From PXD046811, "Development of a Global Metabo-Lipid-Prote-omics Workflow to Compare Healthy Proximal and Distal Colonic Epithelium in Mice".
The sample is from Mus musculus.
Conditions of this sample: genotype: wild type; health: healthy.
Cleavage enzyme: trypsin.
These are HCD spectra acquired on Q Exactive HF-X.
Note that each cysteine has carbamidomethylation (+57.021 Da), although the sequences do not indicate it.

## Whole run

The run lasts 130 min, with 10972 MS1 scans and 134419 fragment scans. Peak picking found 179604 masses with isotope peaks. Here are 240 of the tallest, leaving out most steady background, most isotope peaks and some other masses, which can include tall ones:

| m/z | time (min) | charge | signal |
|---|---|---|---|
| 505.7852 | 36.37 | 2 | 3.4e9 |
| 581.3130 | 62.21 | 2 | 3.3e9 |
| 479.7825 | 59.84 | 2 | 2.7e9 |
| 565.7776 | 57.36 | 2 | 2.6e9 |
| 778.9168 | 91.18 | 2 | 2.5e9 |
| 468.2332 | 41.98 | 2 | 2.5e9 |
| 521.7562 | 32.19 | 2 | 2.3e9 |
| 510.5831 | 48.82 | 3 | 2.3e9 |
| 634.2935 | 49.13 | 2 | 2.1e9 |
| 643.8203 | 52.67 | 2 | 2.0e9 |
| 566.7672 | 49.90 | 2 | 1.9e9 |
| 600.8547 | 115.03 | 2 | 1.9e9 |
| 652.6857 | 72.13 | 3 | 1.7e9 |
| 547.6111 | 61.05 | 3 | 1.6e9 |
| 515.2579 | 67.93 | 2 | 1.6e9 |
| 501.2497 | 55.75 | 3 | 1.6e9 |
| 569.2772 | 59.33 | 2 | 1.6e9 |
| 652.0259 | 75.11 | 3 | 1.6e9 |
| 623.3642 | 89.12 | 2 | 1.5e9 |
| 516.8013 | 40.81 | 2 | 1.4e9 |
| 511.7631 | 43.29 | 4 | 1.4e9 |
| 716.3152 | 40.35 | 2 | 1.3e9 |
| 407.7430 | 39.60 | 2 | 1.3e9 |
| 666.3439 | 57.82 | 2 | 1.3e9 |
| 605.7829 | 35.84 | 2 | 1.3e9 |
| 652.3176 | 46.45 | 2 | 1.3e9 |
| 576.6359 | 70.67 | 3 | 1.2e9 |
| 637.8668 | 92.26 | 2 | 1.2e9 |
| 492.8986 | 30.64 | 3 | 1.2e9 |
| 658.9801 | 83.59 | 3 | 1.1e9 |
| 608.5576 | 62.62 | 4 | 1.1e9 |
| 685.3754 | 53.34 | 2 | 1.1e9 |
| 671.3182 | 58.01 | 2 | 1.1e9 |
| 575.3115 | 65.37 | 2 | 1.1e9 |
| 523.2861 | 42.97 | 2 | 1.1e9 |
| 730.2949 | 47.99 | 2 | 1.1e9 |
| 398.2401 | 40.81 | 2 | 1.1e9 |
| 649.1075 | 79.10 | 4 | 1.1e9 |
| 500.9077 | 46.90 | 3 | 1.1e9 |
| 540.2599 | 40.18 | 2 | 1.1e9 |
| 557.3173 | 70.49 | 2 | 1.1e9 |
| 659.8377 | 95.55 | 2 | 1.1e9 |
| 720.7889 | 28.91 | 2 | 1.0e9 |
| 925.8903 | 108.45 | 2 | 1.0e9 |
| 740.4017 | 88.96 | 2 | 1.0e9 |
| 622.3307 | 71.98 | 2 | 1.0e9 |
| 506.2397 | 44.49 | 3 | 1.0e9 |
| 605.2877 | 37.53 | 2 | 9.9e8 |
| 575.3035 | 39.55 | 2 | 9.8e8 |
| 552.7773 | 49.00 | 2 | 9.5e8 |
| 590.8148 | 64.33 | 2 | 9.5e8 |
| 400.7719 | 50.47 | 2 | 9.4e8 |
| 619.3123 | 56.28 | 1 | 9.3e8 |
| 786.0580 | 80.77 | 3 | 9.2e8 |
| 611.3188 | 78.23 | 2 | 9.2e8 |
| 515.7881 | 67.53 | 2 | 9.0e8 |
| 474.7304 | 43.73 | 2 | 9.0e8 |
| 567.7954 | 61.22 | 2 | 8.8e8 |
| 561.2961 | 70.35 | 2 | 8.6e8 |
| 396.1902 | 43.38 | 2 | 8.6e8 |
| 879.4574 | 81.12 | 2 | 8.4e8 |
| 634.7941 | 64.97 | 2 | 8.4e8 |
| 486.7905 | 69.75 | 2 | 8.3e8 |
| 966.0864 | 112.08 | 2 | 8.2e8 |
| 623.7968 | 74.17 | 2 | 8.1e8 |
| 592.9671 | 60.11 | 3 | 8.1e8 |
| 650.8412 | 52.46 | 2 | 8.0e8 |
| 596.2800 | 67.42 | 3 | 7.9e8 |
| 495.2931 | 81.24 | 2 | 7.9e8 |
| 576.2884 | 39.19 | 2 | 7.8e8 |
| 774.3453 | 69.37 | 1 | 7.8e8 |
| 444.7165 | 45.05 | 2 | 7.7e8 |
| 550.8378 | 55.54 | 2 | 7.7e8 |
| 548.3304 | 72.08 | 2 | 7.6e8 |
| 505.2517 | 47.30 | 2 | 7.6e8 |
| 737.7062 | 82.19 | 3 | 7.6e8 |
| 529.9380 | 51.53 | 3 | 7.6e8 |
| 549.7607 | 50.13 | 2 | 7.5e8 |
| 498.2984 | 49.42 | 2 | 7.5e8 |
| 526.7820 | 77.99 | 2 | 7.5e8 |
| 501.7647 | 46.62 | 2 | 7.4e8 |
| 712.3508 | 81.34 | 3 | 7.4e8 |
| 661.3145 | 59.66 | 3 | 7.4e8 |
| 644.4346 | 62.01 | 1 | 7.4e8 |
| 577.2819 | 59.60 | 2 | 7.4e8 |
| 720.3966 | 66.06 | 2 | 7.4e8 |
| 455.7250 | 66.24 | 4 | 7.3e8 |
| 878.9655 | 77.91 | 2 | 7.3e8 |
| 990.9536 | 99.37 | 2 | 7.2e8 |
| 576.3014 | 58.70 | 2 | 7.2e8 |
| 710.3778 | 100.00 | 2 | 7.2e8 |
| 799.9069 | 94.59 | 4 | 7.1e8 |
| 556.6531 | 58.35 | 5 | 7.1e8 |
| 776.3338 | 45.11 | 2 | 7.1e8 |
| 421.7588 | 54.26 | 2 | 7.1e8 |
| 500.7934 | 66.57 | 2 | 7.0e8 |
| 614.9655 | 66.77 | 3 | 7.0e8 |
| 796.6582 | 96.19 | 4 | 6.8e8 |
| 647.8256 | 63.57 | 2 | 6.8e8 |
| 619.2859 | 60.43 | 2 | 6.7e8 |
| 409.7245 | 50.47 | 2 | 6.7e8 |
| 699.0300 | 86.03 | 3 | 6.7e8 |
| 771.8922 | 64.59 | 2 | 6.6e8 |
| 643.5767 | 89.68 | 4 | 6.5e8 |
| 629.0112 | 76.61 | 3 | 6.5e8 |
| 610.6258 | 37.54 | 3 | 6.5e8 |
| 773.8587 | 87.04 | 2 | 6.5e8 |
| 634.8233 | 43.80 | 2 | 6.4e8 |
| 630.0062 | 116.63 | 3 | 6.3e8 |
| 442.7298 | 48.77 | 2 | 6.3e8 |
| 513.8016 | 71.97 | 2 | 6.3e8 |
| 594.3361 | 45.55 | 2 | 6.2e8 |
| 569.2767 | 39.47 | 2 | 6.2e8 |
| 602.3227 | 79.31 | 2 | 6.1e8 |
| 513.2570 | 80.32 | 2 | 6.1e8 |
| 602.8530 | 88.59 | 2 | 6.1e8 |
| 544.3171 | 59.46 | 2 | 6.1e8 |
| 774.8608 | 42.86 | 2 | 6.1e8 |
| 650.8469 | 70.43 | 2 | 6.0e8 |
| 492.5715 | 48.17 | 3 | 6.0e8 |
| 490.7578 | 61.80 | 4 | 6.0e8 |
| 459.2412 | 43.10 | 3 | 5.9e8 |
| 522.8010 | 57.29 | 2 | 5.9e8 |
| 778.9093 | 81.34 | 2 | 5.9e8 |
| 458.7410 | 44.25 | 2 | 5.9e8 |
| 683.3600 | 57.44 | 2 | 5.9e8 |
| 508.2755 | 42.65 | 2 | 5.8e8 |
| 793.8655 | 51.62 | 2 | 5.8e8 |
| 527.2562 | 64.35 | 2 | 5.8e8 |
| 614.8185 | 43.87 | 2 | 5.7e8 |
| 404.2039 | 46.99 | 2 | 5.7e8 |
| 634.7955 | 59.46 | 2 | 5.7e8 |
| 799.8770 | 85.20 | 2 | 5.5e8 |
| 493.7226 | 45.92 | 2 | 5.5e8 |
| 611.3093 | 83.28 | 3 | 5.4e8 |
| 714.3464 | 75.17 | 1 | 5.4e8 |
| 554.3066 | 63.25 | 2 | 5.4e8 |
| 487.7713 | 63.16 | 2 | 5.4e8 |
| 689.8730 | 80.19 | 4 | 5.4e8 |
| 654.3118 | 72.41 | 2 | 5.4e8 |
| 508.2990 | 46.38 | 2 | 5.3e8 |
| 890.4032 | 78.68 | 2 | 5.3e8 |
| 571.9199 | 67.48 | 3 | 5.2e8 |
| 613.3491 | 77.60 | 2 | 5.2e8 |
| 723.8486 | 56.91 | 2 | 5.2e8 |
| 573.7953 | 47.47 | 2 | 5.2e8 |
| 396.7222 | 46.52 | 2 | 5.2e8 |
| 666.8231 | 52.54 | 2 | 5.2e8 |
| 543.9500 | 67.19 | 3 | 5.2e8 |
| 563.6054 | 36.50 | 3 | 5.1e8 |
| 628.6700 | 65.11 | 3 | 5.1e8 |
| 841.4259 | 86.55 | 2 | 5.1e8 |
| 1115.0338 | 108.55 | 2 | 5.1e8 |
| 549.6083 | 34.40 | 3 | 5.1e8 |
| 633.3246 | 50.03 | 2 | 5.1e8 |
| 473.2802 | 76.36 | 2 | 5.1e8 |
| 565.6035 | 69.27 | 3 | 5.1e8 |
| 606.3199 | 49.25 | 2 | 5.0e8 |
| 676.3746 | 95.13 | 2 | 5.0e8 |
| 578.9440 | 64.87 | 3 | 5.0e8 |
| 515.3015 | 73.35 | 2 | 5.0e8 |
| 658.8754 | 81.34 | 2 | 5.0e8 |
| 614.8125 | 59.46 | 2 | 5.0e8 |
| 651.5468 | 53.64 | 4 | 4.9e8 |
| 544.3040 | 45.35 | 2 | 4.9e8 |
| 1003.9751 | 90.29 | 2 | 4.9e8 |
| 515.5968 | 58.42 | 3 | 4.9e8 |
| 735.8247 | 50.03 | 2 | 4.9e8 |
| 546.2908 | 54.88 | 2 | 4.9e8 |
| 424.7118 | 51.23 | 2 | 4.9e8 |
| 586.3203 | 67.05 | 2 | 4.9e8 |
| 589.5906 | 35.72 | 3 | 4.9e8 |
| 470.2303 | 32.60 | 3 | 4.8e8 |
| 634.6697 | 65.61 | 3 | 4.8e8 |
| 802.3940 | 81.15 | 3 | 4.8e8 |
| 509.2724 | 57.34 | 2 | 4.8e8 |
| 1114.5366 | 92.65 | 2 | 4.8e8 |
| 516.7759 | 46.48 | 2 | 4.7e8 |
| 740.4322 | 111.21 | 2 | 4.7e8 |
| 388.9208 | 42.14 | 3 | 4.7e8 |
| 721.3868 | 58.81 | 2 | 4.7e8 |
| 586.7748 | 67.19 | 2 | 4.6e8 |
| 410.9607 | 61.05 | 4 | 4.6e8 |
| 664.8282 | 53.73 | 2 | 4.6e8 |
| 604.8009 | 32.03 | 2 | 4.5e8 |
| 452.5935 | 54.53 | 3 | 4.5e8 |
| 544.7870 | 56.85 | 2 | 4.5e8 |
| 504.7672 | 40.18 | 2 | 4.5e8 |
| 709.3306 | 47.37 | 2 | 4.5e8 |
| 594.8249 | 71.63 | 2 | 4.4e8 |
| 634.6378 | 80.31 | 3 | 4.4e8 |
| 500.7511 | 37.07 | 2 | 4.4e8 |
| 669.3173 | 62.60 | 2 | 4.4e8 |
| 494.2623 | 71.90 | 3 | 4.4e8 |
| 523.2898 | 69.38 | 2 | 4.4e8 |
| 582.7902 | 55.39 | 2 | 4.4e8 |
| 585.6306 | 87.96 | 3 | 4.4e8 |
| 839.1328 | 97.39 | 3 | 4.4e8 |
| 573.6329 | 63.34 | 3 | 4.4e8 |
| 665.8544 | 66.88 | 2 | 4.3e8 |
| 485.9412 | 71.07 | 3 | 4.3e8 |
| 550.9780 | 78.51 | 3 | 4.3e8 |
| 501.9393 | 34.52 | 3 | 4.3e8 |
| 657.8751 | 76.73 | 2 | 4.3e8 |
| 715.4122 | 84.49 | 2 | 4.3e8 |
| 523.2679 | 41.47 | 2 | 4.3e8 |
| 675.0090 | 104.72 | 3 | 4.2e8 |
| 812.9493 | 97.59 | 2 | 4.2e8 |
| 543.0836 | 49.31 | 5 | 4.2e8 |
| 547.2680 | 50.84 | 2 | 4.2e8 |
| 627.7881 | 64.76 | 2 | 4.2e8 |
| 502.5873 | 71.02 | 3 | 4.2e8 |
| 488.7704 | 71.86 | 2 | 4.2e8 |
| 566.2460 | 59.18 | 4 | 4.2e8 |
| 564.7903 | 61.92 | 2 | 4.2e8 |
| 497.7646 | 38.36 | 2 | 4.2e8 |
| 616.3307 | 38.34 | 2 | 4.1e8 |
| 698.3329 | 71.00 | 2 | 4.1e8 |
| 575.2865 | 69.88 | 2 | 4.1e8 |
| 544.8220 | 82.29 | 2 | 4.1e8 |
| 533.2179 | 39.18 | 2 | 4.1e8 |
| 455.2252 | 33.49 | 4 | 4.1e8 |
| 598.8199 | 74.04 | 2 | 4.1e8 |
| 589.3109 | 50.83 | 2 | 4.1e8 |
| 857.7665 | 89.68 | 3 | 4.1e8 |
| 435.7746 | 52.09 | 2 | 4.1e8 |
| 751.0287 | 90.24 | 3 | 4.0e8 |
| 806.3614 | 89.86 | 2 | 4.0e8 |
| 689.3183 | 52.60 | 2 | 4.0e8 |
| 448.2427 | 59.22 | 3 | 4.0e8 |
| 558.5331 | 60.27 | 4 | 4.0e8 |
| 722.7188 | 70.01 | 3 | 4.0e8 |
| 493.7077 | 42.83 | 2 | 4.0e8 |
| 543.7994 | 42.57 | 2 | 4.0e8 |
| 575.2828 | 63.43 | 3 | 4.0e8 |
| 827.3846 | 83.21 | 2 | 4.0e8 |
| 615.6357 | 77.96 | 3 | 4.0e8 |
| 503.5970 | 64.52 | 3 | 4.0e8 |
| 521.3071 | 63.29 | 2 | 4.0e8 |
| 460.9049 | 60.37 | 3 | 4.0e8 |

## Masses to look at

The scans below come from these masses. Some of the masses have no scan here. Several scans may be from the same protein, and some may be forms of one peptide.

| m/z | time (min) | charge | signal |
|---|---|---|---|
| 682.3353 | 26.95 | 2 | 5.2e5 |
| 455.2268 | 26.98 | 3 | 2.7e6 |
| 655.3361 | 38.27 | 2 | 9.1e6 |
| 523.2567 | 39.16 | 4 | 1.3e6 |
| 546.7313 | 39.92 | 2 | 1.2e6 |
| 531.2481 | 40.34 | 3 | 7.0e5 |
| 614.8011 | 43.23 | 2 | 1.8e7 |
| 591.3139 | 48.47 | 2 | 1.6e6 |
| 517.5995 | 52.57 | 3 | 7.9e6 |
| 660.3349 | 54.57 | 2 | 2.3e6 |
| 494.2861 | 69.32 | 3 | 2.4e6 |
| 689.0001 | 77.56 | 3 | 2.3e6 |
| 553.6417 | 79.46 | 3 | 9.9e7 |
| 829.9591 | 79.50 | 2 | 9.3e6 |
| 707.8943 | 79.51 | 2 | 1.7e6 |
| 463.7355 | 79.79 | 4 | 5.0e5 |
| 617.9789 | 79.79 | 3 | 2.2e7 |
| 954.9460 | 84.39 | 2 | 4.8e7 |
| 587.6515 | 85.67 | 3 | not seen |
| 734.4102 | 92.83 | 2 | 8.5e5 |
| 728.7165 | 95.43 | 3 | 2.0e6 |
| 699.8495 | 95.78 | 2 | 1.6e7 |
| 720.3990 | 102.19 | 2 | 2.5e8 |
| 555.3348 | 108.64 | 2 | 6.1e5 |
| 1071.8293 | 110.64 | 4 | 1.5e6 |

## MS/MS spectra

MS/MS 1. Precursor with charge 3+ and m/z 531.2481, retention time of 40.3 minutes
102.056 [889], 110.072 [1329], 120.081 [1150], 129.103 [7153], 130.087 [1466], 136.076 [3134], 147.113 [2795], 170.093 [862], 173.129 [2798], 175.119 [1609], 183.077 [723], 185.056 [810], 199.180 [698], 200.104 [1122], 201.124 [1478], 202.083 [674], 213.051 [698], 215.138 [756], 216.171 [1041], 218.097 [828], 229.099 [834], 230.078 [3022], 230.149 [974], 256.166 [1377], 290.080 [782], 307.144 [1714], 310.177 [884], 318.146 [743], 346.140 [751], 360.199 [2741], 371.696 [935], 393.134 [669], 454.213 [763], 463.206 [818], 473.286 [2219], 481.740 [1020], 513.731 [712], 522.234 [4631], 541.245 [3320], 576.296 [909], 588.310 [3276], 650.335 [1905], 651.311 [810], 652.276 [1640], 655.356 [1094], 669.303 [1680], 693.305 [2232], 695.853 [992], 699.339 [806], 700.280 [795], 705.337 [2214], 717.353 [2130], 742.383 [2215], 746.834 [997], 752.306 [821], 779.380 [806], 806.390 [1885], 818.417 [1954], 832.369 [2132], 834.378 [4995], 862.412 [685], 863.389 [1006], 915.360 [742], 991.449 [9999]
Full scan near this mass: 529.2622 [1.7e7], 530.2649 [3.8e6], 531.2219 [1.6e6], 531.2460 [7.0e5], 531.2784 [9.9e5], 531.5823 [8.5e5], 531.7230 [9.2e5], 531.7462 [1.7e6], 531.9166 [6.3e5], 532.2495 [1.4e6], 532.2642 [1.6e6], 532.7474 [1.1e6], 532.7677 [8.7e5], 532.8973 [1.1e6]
Fragment assignments:
147.113  y_1 +K
650.335  y_6
779.380  y_7 +E
746.834  y_13++
700.280  b_6
129.103  y_1-H2O
130.087  y_1-NH3
102.056  immonium E
110.072  immonium H
Matches: {"VSSHCELESSSELK": "90%"}
Protein: Protein ITPRID2 (Itprid2, Q922B9)
Likely interfering peptide: DNYQSFCK (2+, m/z 531.22): b_2 230.078, y_2 307.144, y_3 454.213, y_4 541.245, y_5 669.303, y_6 832.369

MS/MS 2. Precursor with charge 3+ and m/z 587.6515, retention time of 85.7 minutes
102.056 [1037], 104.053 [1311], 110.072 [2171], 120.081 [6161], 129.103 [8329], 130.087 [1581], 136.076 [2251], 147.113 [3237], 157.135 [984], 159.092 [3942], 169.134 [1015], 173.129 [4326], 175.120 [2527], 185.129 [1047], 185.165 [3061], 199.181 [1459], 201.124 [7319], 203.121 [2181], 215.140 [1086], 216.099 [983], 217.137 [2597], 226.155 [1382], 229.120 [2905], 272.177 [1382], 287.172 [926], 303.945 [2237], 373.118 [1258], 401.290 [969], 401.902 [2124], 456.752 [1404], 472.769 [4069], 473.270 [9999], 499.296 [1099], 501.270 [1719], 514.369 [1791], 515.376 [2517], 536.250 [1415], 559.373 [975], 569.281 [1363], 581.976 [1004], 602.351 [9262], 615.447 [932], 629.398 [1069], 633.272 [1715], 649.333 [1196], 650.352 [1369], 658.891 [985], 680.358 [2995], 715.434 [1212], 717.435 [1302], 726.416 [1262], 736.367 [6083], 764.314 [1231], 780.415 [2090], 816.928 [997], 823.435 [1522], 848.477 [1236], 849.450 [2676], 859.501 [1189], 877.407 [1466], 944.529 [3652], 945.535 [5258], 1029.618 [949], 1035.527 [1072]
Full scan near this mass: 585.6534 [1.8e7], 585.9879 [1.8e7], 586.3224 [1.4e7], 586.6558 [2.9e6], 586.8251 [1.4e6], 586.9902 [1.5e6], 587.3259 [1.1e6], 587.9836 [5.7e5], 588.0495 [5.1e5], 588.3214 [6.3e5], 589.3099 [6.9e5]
Fragment assignments:
175.120  y_1 +R
536.250  y_4 +MTE
649.333  y_5 +I
736.367  y_6 +S
849.450  y_7 +I
1035.527  y_8 +W
816.928  y_14++
287.172  b_3 +KGT
501.270  b_5 +DV
726.416  b_7 +PK
456.752  b_8++ +W
473.270  a_5
581.976  parent-NH3+++
102.056  immonium E
104.053  immonium M
159.092  immonium W
Matches: {"KGTDVPKWISIMTER": "99%"}
Protein: Annexin A2 (Anxa2, P07356)

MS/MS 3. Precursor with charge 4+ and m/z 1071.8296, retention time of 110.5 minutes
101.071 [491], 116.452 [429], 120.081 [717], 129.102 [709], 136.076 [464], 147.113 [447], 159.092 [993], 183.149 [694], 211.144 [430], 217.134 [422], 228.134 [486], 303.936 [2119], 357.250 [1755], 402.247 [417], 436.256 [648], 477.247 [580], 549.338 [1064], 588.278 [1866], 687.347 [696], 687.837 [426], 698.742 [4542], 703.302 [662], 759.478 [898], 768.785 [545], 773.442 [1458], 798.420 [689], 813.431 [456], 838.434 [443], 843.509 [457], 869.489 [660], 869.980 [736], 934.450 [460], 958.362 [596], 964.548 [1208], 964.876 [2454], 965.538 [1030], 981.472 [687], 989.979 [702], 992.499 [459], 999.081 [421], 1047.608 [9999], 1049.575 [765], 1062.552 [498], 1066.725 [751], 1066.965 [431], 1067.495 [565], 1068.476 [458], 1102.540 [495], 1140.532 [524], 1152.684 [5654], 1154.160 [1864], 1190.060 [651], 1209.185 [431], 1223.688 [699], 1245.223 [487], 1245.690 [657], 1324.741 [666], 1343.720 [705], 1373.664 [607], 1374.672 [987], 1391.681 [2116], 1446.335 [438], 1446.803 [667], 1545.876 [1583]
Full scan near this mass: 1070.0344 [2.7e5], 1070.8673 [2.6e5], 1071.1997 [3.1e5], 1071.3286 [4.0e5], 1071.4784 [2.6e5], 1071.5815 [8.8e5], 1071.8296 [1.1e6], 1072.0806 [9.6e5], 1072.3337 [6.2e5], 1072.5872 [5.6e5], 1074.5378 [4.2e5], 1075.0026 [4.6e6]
Fragment assignments:
147.113  y_1 +K
357.250  y_3 +PL
1545.876  y_14
773.442  y_14++
999.081  y_18++
1047.608  y_19++ +P
698.742  y_19+++
1152.684  y_21++ +PL
768.785  y_21+++
1245.223  y_23++ +GQ
964.548  y_27+++
228.134  b_2 +QV
992.499  b_9
1391.681  b_13
989.979  b_19++
129.102  y_1-H2O
1373.664  b_13-H2O
687.837  b_13-NH3++
981.472  b_19-NH3++
101.071  a_1
183.149  int PL-CO
211.144  int PL
436.256  int QPLP
549.338  int PPLQI
588.278  int PFGTGQ
120.081  immonium F
964.876  y_27+++ M+1
1374.672  b_13-H2O M+1
Matches: {"QVDKLSSSFGNLDPFGTGQPLPPLQIPQQSAQHSIVLPLK selected as M+2": "85%"}
Protein: Protein transport protein Sec31A (Sec31a, Q3UPL0)

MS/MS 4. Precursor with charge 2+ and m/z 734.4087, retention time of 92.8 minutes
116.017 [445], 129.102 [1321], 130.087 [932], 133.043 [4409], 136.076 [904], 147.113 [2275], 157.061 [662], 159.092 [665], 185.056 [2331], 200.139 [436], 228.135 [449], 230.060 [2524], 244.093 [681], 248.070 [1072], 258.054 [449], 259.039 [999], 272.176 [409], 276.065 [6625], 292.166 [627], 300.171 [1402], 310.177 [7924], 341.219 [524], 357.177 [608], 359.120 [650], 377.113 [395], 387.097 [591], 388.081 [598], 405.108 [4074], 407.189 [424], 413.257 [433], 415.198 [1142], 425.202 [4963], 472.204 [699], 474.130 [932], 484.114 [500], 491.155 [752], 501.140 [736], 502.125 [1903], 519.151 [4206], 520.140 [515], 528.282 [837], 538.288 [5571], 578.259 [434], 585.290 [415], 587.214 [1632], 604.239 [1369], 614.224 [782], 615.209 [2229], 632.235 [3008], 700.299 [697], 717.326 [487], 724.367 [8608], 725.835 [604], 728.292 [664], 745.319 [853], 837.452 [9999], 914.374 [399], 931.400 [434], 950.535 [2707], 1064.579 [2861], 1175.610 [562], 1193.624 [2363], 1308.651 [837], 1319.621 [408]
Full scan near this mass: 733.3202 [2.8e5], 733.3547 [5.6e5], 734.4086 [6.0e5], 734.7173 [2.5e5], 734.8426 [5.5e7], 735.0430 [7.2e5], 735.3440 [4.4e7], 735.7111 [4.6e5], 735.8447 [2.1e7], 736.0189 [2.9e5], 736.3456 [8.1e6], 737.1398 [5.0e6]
Fragment assignments: no assignments
Matches: unknown

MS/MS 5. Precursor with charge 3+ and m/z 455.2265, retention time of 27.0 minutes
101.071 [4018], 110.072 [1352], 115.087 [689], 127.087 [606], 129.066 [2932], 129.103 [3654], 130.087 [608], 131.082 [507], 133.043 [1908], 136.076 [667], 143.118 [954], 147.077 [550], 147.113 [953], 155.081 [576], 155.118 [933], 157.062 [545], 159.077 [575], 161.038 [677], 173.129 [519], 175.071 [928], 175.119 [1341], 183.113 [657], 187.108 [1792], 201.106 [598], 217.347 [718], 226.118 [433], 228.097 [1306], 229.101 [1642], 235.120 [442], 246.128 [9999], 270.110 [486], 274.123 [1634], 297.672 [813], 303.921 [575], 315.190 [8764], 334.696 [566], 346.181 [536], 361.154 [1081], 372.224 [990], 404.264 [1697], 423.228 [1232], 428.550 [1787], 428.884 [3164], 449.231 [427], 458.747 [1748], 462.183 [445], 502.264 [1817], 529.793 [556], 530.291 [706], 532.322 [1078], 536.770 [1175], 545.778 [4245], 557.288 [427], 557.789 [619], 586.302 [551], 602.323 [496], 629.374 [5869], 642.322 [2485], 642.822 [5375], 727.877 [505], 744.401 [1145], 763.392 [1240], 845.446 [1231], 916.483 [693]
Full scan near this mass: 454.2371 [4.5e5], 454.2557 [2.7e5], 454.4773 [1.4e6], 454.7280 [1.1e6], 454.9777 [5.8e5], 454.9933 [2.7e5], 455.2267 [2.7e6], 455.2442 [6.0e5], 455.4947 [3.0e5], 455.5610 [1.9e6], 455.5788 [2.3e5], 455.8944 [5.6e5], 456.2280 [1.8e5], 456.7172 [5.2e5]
Fragment assignments:
175.119  y_1 +R
404.264  y_3 +TK
532.322  y_4 +Q
629.374  y_5 +P
315.190  y_5++
744.401  y_6 +D
845.446  y_7 +T
423.228  y_7++
916.483  y_8 +A
458.747  y_8++
502.264  y_9++ +S
545.778  y_10++ +S
602.323  y_11++ +L
274.123  b_2 +CL
361.154  b_3 +S
536.770  y_10-H2O++
133.043  a_1
246.128  a_2
131.082  int SA-CO
147.077  int SS-CO
157.062  int SS-H2O
159.077  int SA
175.071  int SS
226.118  int PQ
101.071  immonium Q
Matches: {"CLSSATDPQTKR": "99%"}
Protein: Protein transport protein Sec31A (Sec31a, Q3UPL0)

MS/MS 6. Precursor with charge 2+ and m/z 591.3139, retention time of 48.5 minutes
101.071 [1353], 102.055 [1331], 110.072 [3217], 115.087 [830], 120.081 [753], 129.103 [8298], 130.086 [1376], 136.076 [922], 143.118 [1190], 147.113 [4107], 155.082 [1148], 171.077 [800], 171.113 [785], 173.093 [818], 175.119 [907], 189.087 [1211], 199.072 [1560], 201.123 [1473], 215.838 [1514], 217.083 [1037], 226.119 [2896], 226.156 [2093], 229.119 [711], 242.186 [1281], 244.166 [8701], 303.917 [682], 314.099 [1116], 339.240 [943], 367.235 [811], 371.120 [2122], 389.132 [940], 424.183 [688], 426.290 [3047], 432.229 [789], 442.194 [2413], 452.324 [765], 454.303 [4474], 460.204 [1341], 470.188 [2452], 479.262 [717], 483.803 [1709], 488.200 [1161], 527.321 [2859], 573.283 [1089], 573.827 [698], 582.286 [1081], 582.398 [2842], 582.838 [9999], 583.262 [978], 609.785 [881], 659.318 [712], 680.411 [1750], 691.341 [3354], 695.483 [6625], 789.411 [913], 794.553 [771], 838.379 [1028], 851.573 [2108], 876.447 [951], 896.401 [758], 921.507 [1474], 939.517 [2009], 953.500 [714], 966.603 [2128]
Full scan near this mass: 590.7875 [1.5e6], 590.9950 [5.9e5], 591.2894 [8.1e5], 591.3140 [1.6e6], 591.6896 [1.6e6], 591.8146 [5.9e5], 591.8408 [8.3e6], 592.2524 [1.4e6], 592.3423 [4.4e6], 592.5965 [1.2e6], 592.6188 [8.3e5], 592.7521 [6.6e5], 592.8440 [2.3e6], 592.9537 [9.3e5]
Fragment assignments:
175.119  y_1 +R
680.411  y_6
953.500  y_9 +ADS
229.119  b_2 +EV
102.055  a_1
201.123  a_2
Matches: {"EVADSPPPLTR": "55%", "ASEAEHRRPK selected as M+1": "10%"}
The evidence is split between these peptides.
Protein: Protein ITPRID2 (Itprid2, Q922B9), if the peptide is right
Likely interfering peptide: ESDGVLKPLPK (2+, m/z 591.84): y_1 147.113, b_2 217.083, y_2 244.166, b_4 389.132, y_4 454.303, b_5 488.200, y_5 582.398, y_6 695.483, y_7 794.553, y_8 851.573, b_9 939.517, y_9 966.603

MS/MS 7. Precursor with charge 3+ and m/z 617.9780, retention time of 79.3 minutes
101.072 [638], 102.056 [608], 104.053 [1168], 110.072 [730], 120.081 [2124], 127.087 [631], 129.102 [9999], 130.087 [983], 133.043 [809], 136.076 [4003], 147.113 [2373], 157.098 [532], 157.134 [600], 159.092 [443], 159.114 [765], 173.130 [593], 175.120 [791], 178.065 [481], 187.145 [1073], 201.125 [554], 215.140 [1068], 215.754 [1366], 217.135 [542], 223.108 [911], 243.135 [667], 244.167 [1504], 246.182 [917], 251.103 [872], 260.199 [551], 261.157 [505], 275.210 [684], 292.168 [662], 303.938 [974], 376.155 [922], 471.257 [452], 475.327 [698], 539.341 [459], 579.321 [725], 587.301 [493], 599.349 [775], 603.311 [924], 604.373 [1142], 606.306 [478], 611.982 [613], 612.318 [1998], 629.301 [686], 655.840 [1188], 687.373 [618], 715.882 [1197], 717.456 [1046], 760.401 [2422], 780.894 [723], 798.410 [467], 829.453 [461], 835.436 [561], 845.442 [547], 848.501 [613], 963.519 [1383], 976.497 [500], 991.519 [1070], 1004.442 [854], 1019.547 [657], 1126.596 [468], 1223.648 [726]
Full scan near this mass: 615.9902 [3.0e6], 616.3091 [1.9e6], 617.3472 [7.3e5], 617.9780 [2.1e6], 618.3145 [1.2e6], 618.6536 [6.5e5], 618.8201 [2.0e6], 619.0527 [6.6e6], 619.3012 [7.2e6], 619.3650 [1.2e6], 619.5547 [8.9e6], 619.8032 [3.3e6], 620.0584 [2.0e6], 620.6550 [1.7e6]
Fragment assignments:
147.113  y_1 +K
275.210  y_2 +K
475.327  y_4 +SI
604.373  y_5 +E
717.456  y_6 +L
848.501  y_7 +M
963.519  y_8 +D
1126.596  y_9 +Y
1223.648  y_10 +P
612.318  y_10++
655.840  y_11++ +S
780.894  y_13++ +SY
292.168  b_2 +YK
629.301  b_5 +SYS
1004.442  b_8 +PYD
129.102  y_1-H2O
130.087  y_1-NH3
603.311  y_10-H2O++
611.982  parent-H2O+++
376.155  int PYD
102.056  immonium E
104.053  immonium M
136.076  immonium Y
Matches: {"YKSYSPYDMLESIKK": "99%"}
Protein: Annexin A2 (Anxa2, P07356)

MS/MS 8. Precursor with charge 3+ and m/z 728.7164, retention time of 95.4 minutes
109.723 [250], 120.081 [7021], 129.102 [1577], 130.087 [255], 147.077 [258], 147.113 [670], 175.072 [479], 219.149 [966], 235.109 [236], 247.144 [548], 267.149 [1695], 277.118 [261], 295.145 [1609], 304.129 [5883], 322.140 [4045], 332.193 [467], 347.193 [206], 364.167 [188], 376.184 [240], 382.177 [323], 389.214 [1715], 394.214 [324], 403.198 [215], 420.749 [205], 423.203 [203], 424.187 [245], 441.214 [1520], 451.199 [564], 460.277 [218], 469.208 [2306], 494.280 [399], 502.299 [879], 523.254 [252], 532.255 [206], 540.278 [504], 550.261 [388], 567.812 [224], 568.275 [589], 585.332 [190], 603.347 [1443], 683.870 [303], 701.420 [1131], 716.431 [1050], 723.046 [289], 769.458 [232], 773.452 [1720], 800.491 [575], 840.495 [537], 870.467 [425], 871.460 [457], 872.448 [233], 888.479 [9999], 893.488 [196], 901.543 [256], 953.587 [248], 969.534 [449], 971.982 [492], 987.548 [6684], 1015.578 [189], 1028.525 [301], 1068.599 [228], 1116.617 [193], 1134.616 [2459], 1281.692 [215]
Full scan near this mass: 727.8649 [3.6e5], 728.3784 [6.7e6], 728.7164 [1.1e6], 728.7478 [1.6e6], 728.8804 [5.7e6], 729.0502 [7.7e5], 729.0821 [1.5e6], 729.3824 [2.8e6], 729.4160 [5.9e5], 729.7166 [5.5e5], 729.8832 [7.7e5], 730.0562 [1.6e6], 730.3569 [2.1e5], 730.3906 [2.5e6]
Fragment assignments:
147.113  y_1 +K
893.488  y_7
971.982  y_16++
1028.525  y_17++ +I
129.102  y_1-H2O
130.087  y_1-NH3
502.299  y_8-H2O++
723.046  parent-NH3+++
120.081  immonium F
Matches: {"KIEASQTEFEKNVWSFLK": "60%"}
Protein: Protein transport protein Sec31A (Sec31a, Q3UPL0), if the peptide is right

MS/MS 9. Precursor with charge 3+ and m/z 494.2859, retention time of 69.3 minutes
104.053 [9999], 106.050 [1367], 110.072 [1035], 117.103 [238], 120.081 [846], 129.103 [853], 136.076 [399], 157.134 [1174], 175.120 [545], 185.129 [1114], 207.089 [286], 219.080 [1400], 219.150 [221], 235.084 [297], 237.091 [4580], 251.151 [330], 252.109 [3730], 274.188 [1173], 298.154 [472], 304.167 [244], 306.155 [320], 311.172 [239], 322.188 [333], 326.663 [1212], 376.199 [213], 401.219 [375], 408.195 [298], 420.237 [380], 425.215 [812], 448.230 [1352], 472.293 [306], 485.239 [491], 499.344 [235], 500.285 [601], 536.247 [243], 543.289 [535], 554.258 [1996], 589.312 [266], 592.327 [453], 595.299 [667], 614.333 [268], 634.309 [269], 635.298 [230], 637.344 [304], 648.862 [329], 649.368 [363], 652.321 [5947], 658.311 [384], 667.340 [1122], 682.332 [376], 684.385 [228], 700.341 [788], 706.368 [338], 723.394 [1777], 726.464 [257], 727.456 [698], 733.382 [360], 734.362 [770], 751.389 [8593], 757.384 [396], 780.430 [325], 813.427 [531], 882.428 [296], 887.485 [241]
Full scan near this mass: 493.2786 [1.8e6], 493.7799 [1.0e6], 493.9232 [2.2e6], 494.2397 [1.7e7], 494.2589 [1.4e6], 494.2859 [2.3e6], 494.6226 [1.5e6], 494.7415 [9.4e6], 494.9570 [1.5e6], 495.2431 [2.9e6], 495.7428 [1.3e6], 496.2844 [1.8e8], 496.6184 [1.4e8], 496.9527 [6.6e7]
Fragment assignments:
175.120  y_1 +R
274.188  y_2 +V
543.289  y_5 +GPD
658.311  y_6 +D
757.384  y_7 +V
592.327  y_11++
648.862  y_12++ +L
684.385  y_13++ +A
185.129  b_2 +IA
157.134  a_2
649.368  y_12++ M+1
Matches: {"IALALNKVDGPDVR": "90%"}
Protein: a variant or close relative of Protein transport protein Sec31A (Sec31a, Q3UPL0)
Likely interfering peptide: IHAYSQLLESYR (3+, m/z 493.92): b_2 251.151, b_3 322.188, y_3 425.215, y_4 554.258, y_5 667.340, b_6 700.341, y_6 780.430, b_7 813.427

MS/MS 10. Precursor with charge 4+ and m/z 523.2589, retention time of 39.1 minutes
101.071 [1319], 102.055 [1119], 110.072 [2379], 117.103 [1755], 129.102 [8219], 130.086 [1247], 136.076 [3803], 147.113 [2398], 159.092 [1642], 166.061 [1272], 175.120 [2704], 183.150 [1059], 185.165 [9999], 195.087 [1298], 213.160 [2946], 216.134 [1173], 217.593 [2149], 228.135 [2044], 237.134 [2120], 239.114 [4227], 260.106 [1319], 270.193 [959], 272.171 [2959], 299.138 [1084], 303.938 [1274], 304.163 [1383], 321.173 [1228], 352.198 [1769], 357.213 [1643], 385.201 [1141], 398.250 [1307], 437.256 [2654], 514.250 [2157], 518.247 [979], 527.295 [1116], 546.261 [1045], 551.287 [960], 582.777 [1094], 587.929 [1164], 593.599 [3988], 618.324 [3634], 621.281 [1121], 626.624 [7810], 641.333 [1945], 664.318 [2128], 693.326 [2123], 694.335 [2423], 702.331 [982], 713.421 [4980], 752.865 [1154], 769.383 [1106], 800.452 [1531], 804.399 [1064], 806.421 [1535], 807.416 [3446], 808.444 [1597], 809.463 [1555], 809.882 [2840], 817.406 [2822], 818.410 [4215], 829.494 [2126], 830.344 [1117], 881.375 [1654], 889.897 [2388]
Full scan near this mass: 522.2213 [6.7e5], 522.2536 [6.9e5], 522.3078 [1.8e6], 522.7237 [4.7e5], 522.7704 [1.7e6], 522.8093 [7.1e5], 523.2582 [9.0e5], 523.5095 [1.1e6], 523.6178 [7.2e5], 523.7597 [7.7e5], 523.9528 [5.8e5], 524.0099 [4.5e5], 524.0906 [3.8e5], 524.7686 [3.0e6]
Fragment assignments:
175.120  y_1 +R
304.163  y_2 +E
618.324  y_5 +GKE
804.399  y_6 +W
702.331  y_11++
752.865  y_12++ +T
809.882  y_13++ +N
889.897  y_14++ +C
593.599  y_14+++
626.624  y_15+++ +V
664.318  y_16+++ +I
213.160  b_2 +VI
693.326  y_11-H2O++
881.375  y_14-NH3++
185.165  a_2
101.071  immonium Q
102.055  immonium E
159.092  immonium W
Matches: {"VIVCNTKQDNNWGKEER": "99%"}
Protein: Galectin-3 (Lgals3, P16110)

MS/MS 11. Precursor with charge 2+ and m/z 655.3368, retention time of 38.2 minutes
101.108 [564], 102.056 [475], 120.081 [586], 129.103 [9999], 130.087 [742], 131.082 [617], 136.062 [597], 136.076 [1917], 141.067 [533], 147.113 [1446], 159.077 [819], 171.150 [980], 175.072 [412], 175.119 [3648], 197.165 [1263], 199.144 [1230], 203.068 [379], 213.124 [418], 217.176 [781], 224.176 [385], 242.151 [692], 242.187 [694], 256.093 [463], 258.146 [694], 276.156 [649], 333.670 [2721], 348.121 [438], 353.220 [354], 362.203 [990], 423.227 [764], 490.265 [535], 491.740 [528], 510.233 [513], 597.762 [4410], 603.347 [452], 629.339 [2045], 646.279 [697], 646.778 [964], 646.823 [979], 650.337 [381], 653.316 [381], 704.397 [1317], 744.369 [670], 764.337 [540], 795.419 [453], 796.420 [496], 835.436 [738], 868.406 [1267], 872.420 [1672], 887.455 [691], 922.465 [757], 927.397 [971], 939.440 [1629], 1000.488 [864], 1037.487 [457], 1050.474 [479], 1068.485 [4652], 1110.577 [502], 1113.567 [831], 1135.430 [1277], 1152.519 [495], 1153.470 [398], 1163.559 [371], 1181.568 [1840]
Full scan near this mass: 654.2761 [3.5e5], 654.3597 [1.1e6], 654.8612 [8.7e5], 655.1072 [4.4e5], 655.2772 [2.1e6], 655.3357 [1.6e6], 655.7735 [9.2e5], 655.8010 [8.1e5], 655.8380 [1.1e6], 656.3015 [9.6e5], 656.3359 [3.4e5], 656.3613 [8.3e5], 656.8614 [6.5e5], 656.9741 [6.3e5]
Fragment assignments:
147.113  y_1 +K
276.156  y_2 +E
423.227  y_3 +F
653.316  y_5 +TE
868.406  y_7 +SQ
939.440  y_8 +A
1068.485  y_9 +E
1181.568  y_10 +I
242.187  b_2 +KI
887.455  b_8
1163.559  b_10 +FE
129.103  y_1-H2O
130.087  y_1-NH3
258.146  y_2-H2O
1050.474  y_9-H2O
224.176  b_2-H2O
353.220  b_3-H2O
101.108  a_1
646.823  parent-NH3++
102.056  immonium E
120.081  immonium F
Matches: {"KIEASQTEFEK": "99%"}
Protein: Protein transport protein Sec31A (Sec31a, Q3UPL0)
Likely interfering peptide: GTDDSMTLQSQK (2+, m/z 655.80): b_2 159.077, y_3 362.203, y_4 490.265, y_5 603.347, y_6 704.397, y_7 835.436, y_8 922.465, y_10 1152.519

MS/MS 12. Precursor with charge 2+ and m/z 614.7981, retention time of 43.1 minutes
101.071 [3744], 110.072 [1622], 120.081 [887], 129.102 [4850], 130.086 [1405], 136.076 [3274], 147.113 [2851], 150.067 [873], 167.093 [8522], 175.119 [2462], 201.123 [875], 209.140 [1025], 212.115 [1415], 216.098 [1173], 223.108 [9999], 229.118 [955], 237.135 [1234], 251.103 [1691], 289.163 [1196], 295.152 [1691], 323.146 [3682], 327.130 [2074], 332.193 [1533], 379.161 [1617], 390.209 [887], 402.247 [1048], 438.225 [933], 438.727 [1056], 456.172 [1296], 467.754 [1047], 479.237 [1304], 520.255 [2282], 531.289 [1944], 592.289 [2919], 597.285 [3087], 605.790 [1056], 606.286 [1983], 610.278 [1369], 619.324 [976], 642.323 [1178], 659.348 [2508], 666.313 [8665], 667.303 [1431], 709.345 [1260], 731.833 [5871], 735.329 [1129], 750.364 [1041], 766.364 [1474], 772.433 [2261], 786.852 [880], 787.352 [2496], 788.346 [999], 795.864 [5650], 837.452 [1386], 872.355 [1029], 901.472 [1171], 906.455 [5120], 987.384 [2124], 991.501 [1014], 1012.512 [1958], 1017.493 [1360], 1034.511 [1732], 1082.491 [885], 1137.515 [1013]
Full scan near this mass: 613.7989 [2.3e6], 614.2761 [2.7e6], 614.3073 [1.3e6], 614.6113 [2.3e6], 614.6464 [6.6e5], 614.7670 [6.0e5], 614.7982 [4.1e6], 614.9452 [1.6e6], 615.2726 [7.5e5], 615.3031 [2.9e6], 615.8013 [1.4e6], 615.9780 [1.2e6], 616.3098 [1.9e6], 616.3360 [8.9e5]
Fragment assignments:
175.119  y_1 +R
289.163  y_2 +N
402.247  y_3 +I
531.289  y_4 +E
659.348  y_5 +Q
216.098  b_2 +TN
642.323  y_5-NH3
327.130  b_3-NH3
456.172  b_4-NH3
605.790  parent-H2O++
606.286  parent-NH3++
101.071  immonium Q
Matches: {"TNQEPQEINR": "90%"}
Protein: a variant or close relative of Annexin A2 (Anxa2, P07356)

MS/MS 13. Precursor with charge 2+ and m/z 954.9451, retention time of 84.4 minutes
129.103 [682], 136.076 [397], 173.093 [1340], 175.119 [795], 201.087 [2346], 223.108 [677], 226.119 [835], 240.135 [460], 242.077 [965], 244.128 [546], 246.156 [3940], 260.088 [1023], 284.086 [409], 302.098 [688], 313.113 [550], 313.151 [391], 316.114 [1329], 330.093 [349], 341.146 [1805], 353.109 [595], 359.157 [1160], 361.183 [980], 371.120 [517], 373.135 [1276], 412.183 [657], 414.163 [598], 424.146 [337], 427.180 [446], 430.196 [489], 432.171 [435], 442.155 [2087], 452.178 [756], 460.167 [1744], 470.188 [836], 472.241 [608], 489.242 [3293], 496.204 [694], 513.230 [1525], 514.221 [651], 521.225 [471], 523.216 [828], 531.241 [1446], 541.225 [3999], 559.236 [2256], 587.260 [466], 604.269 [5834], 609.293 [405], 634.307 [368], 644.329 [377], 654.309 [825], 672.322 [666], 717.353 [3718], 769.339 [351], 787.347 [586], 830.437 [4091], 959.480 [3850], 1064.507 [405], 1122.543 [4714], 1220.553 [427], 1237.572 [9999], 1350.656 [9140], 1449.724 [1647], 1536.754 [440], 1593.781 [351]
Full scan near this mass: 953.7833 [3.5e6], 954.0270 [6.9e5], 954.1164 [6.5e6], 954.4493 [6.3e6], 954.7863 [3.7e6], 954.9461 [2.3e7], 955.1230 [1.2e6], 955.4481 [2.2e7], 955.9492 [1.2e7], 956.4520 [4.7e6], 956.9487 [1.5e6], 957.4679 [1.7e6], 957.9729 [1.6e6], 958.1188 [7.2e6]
Fragment assignments:
175.119  y_1 +R
246.156  y_2 +A
361.183  y_3 +D
489.242  y_4 +Q
604.269  y_5 +D
717.353  y_6 +I
830.437  y_7 +L
959.480  y_8 +E
1122.543  y_9 +Y
1237.572  y_10 +D
1350.656  y_11 +I
1449.724  y_12 +V
1536.754  y_13 +S
1593.781  y_14 +G
201.087  b_2 +AE
316.114  b_3 +D
373.135  b_4 +G
460.167  b_5 +S
559.236  b_6 +V
672.322  b_7 +I
787.347  b_8 +D
1220.553  y_10-NH3
442.155  b_5-H2O
541.225  b_6-H2O
654.309  b_7-H2O
769.339  b_8-H2O
173.093  a_2
432.171  a_5
531.241  a_6
644.329  a_7
226.119  int GSV-H2O
242.077  int DGS-H2O
244.128  int GSV
260.088  int DGS
284.086  int EDG-H2O
302.098  int EDG
359.157  int DGSV
521.225  int IDYE
136.076  immonium Y
Matches: {"AEDGSVIDYELIDQDAR": "99%"}
Protein: Annexin A2 (Anxa2, P07356)

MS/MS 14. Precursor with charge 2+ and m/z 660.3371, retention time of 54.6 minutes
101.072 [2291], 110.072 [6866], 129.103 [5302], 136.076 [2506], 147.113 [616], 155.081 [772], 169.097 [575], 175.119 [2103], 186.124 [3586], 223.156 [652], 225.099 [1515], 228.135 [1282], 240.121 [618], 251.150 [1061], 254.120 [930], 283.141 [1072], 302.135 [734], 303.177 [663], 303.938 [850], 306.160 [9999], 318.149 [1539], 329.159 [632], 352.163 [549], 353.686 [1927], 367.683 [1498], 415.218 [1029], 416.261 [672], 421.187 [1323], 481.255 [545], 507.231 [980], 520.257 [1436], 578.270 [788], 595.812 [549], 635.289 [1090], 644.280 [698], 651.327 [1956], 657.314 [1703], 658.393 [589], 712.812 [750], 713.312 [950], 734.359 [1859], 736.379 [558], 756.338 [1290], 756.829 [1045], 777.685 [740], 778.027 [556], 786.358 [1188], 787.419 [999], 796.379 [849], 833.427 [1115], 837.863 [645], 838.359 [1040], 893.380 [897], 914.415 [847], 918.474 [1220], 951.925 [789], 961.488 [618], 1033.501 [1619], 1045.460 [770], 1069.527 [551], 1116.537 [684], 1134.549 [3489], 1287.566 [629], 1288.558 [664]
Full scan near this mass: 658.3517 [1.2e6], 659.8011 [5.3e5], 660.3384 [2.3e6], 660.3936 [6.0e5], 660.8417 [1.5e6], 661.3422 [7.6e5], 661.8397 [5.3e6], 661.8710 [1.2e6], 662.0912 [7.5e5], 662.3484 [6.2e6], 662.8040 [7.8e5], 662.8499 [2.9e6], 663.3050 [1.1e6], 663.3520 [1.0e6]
Fragment assignments:
175.119  y_1 +R
303.177  y_2 +Q
416.261  y_3 +I
658.393  y_5 +EI
918.474  y_7 +ME
1033.501  y_8 +D
1134.549  y_9 +T
186.124  b_2 +GK
1116.537  y_9-H2O
169.097  b_2-NH3
651.327  parent-H2O++
101.072  immonium Q
Matches: {"GKTDMEEIIQR": "99%"}
Protein: Polyadenylate-binding protein-interacting protein 1 (Paip1, Q8VE62)

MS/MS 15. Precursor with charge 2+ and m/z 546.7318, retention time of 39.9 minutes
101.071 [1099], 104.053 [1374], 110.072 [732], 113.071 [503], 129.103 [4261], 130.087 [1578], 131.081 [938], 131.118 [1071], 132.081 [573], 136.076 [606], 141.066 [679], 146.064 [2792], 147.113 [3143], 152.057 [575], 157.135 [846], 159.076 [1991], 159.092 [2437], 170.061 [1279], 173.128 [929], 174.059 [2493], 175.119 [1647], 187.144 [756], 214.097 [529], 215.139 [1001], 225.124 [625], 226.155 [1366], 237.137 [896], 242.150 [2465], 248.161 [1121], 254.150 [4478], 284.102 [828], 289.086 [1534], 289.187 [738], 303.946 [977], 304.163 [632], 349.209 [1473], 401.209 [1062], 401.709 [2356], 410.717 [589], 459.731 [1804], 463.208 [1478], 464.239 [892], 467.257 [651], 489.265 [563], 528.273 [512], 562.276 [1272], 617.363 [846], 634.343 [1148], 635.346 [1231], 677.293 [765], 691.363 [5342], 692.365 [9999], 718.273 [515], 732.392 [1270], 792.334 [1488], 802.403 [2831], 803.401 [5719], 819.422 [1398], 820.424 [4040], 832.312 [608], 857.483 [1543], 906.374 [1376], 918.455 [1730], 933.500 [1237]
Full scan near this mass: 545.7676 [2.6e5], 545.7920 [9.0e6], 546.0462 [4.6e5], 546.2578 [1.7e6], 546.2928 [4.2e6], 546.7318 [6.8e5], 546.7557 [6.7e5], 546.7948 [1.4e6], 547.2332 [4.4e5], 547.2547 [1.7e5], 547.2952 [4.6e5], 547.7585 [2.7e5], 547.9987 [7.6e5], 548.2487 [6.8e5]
Fragment assignments:
175.119  y_1 +R
463.208  y_3 +CQ
562.276  y_4 +V
792.334  y_6 +DD
906.374  y_7 +N
284.102  b_2-NH3
101.071  immonium Q
159.092  immonium W
Matches: {"WNDDVCQR": "90%"}
Protein: C-type lectin domain family 10 member A (Clec10a, P49300)
Likely interfering peptide: GTIQGGLDTTK (2+, m/z 545.79): y_1 147.113, b_2 159.076, y_2 248.161, y_3 349.209, y_4 464.239, y_6 634.343, y_7 691.363, y_8 819.422

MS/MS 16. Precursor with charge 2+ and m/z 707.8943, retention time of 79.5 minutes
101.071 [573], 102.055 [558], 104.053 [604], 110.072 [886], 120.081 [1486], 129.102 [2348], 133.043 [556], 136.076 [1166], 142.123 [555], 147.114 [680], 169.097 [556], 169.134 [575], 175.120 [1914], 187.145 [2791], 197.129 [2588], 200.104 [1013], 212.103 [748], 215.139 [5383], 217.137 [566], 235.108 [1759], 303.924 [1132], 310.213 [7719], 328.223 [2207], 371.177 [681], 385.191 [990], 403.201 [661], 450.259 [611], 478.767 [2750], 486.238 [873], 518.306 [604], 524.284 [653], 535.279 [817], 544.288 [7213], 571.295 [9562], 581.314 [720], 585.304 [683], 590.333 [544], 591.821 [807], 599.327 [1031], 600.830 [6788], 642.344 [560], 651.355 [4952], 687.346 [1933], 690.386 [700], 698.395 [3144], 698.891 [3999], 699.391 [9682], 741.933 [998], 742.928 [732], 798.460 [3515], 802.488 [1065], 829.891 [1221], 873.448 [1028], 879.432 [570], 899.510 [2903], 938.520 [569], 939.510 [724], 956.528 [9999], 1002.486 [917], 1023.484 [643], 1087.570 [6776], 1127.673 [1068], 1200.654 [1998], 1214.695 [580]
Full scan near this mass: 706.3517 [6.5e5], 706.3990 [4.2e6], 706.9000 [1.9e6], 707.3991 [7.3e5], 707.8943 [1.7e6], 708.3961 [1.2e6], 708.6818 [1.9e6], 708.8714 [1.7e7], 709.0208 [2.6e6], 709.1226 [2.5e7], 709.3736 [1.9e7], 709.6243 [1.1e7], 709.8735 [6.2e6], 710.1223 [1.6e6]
Fragment assignments:
175.120  y_1 +R
571.295  y_5
699.391  y_6 +K
798.460  y_7 +V
899.510  y_8 +T
450.259  y_8++
956.528  y_9 +G
478.767  y_9++
1087.570  y_10 +M
544.288  y_10++
1200.654  y_11 +I
600.830  y_11++
651.355  y_12++ +T
215.139  b_2 +IT
328.223  b_3 +I
938.520  y_9-H2O
939.510  y_9-NH3
535.279  y_10-H2O++
591.821  y_11-H2O++
642.344  y_12-H2O++
197.129  b_2-H2O
310.213  b_3-H2O
599.327  b_6-H2O
698.395  b_7-H2O
187.145  a_2
698.891  parent-H2O++
212.103  int PN
403.201  int TIMG
104.053  immonium M
Matches: {"ITIMGTVKPNANR": "99%"}
Protein: Galectin-3 (Lgals3, P16110)

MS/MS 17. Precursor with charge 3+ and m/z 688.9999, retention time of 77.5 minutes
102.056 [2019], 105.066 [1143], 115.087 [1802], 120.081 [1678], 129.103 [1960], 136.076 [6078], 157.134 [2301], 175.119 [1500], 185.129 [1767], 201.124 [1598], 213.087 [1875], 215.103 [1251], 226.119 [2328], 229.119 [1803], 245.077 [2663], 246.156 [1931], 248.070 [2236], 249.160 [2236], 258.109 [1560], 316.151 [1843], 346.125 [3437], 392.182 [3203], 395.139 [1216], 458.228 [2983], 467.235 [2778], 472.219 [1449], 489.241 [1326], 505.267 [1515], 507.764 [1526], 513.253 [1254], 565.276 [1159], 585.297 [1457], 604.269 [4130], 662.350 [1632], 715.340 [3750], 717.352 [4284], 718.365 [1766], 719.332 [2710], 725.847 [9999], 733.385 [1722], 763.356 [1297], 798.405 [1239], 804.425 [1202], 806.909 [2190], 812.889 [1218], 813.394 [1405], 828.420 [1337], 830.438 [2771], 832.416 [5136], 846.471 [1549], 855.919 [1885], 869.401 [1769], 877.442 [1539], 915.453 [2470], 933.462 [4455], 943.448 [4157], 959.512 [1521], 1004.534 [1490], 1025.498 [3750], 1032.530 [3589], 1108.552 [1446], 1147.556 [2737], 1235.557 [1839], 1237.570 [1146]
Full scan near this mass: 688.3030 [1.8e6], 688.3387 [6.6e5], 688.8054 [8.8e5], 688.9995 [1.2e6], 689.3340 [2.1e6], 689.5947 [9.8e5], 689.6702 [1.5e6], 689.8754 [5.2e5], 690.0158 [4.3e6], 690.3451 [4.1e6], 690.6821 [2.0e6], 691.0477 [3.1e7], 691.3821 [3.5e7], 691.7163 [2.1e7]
Relative to scan 13, the neutral mass is about 156.10 Da heavier. The peaks in common include scan 13's y_1, y_2, y_4, y_5, y_6, y_7 and y_10. Shifted by that mass: that scan's b_3 to 472.219 (b_4 here), b_6 to 715.340 (b_7 here), b_7 to 828.420 (b_8 here), b_8 to 943.448 (b_9 here).
Fragment assignments:
175.119  y_1 +R
246.156  y_2 +A
489.241  y_4 +QD
604.269  y_5 +D
717.352  y_6 +I
830.438  y_7 +L
1237.570  y_10 +DYE
472.219  b_4
715.340  b_7 +GSV
828.420  b_8 +I
943.448  b_9 +D
1235.557  b_11 +YE
915.453  a_9
392.182  int IDY
102.056  immonium E
136.076  immonium Y
Matches: {"RAEDGSVIDYELIDQDAR": "99%"}
Protein: Annexin A2 (Anxa2, P07356)

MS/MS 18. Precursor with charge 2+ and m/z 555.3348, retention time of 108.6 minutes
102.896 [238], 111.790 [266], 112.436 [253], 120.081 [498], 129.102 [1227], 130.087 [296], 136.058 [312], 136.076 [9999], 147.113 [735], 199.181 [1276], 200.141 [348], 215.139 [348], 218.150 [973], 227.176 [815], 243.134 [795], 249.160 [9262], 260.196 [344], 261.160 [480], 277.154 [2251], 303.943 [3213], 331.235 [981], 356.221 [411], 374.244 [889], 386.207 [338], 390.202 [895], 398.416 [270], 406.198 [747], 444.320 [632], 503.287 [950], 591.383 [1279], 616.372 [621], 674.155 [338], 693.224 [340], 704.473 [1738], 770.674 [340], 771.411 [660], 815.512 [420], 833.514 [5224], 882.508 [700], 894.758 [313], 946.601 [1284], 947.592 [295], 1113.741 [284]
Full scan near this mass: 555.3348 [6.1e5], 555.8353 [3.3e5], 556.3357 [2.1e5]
Fragment assignments:
147.113  y_1 +K
218.150  y_2 +A
331.235  y_3 +L
444.320  y_4 +L
591.383  y_5 +F
704.473  y_6 +L
833.514  y_7 +E
946.601  y_8 +L
277.154  b_2 +YL
406.198  b_3 +E
129.102  y_1-H2O
130.087  y_1-NH3
200.141  y_2-H2O
815.512  y_7-H2O
249.160  a_2
199.181  int LL-CO
215.139  int LE-CO
227.176  int LL
243.134  int LE
261.160  int LF
356.221  int LEL
374.244  int LFL
390.202  int ELF
503.287  int LELF
120.081  immonium F
136.076  immonium Y
Matches: {"YLELFLLAK": "99%"}
Protein: Myb-binding protein 1A (Mybbp1a, Q7TPV4)

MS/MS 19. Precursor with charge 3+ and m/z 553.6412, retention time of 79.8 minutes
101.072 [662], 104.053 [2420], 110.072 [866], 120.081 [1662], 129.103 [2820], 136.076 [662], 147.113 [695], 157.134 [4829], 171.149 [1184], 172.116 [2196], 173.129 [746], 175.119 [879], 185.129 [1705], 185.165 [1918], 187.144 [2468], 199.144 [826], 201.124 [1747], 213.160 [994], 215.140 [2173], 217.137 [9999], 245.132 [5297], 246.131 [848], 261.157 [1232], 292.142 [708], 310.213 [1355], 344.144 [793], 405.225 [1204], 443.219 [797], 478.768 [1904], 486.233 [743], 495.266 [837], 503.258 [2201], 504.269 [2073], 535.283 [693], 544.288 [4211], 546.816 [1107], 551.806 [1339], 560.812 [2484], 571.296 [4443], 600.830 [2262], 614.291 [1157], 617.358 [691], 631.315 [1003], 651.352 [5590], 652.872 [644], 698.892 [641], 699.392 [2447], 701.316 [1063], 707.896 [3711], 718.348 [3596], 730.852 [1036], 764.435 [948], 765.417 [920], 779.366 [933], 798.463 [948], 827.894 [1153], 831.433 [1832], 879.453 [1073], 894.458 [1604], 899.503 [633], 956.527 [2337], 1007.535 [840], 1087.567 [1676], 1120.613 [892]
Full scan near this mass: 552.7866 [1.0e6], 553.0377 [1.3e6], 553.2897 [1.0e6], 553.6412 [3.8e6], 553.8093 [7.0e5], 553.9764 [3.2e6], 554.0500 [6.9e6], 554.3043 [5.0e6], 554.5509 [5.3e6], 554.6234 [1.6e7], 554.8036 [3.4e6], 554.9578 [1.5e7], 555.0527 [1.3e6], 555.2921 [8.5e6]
Relative to scan 16, this peptide measures about 244.13 Da heavier. The peaks in common include scan 16's y_7, y_8, y_9, y_9++, y_10, y_10++, y_11++ and y_12++.
Fragment assignments:
175.119  y_1 +R
571.296  y_5
699.392  y_6 +K
798.463  y_7 +V
899.503  y_8 +T
956.527  y_9 +G
478.768  y_9++
1087.567  y_10 +M
544.288  y_10++
600.830  y_11++ +I
651.352  y_12++ +T
707.896  y_13++ +I
764.435  y_14++ +L
245.132  b_2 +ML
535.283  y_10-H2O++
698.892  y_13-H2O++
217.137  a_2
173.129  int TV-CO
187.144  int IT-CO
201.124  int TV
215.140  int IT
104.053  immonium M
Matches: {"MLITIMGTVKPNANR": "99%"}
Protein: Galectin-3 (Lgals3, P16110)

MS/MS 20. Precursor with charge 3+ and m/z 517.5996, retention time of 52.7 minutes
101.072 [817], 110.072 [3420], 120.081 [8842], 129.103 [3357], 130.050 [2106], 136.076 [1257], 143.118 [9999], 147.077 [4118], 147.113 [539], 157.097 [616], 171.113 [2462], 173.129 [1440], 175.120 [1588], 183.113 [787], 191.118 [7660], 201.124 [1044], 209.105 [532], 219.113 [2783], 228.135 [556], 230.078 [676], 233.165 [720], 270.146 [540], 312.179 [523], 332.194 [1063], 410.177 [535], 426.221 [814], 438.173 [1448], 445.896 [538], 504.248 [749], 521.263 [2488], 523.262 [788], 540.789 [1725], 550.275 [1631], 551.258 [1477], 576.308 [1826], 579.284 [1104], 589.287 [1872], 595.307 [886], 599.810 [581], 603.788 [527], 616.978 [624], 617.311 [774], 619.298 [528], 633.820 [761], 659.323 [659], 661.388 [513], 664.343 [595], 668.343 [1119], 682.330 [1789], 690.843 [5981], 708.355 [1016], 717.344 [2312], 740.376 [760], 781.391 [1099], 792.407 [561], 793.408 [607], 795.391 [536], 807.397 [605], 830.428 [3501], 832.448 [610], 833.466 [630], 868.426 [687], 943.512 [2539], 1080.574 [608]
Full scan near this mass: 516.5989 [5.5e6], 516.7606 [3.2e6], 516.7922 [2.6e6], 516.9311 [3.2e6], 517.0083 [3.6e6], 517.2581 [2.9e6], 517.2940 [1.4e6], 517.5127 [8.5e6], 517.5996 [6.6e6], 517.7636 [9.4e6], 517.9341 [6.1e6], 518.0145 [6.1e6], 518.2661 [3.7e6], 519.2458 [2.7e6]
Fragment assignments:
175.120  y_1 +R
312.179  y_2 +H
426.221  y_3 +N
589.287  y_4 +Y
717.344  y_5 +Q
830.428  y_6 +L
943.512  y_7 +L
1080.574  y_8 +H
540.789  y_8++
576.308  y_9++ +A
633.820  y_10++ +D
690.843  y_11++ +N
740.376  y_12++ +V
171.113  b_2 +AV
682.330  y_11-NH3++
143.118  a_2
209.105  int AH
230.078  int ND
438.173  int NDAH
101.072  immonium Q
110.072  immonium H
136.076  immonium Y
Matches: {"AVNDAHLLQYNHR": "99%"}
Protein: Galectin-3 (Lgals3, P16110)

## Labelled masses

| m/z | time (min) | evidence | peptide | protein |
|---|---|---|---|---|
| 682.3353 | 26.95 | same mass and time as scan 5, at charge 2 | CLSSATDPQTKR | Sec31a |
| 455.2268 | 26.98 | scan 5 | CLSSATDPQTKR | Sec31a |
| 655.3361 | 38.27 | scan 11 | KIEASQTEFEK | Sec31a |
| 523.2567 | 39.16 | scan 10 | VIVCNTKQDNNWGKEER | Lgals3 |
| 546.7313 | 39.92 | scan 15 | WNDDVCQR | Clec10a |
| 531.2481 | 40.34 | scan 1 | VSSHCELESSSELK | Itprid2 |
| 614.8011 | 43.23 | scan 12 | TNQEPQEINR | a variant or close relative of Anxa2 |
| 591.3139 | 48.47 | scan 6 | EVADSPPPLTR (uncertain) | Itprid2, if the peptide is right |
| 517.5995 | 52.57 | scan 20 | AVNDAHLLQYNHR | Lgals3 |
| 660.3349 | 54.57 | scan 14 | GKTDMEEIIQR | Paip1 |
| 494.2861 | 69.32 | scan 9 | IALALNKVDGPDVR | a variant or close relative of Sec31a |
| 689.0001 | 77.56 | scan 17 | RAEDGSVIDYELIDQDAR | Anxa2 |
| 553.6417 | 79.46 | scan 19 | MLITIMGTVKPNANR | Lgals3 |
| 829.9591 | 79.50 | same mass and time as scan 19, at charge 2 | MLITIMGTVKPNANR | Lgals3 |
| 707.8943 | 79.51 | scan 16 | ITIMGTVKPNANR | Lgals3 |
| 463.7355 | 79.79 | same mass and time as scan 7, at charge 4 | YKSYSPYDMLESIKK | Anxa2 |
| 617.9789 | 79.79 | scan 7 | YKSYSPYDMLESIKK | Anxa2 |
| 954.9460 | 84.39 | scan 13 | AEDGSVIDYELIDQDAR | Anxa2 |
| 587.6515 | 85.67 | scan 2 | KGTDVPKWISIMTER | Anxa2 |
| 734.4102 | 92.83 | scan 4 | no label | - |
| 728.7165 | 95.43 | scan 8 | KIEASQTEFEKNVWSFLK (uncertain) | Sec31a, if the peptide is right |
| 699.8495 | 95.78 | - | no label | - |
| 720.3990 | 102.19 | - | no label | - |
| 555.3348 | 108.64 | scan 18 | YLELFLLAK | Mybbp1a |
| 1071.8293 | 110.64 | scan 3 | QVDKLSSSFGNLDPFGTGQPLPPLQIPQQSAQHSIVLPLK selected as M+2 | Sec31a |

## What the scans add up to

- Scans 2, 7, 12, 13 and 17: 5 peptides of Annexin A2 (Anxa2, P07356) or of its close relatives.
- Scans 3, 5, 9 and 11: 4 peptides of Protein transport protein Sec31A (Sec31a, Q3UPL0) or of its close relatives. Scan 8 may belong here too.
- Scans 10, 16, 19 and 20: 4 peptides of Galectin-3 (Lgals3, P16110). These scans cover residues 144-158, 184-200 and 226-238 of its 264 residues.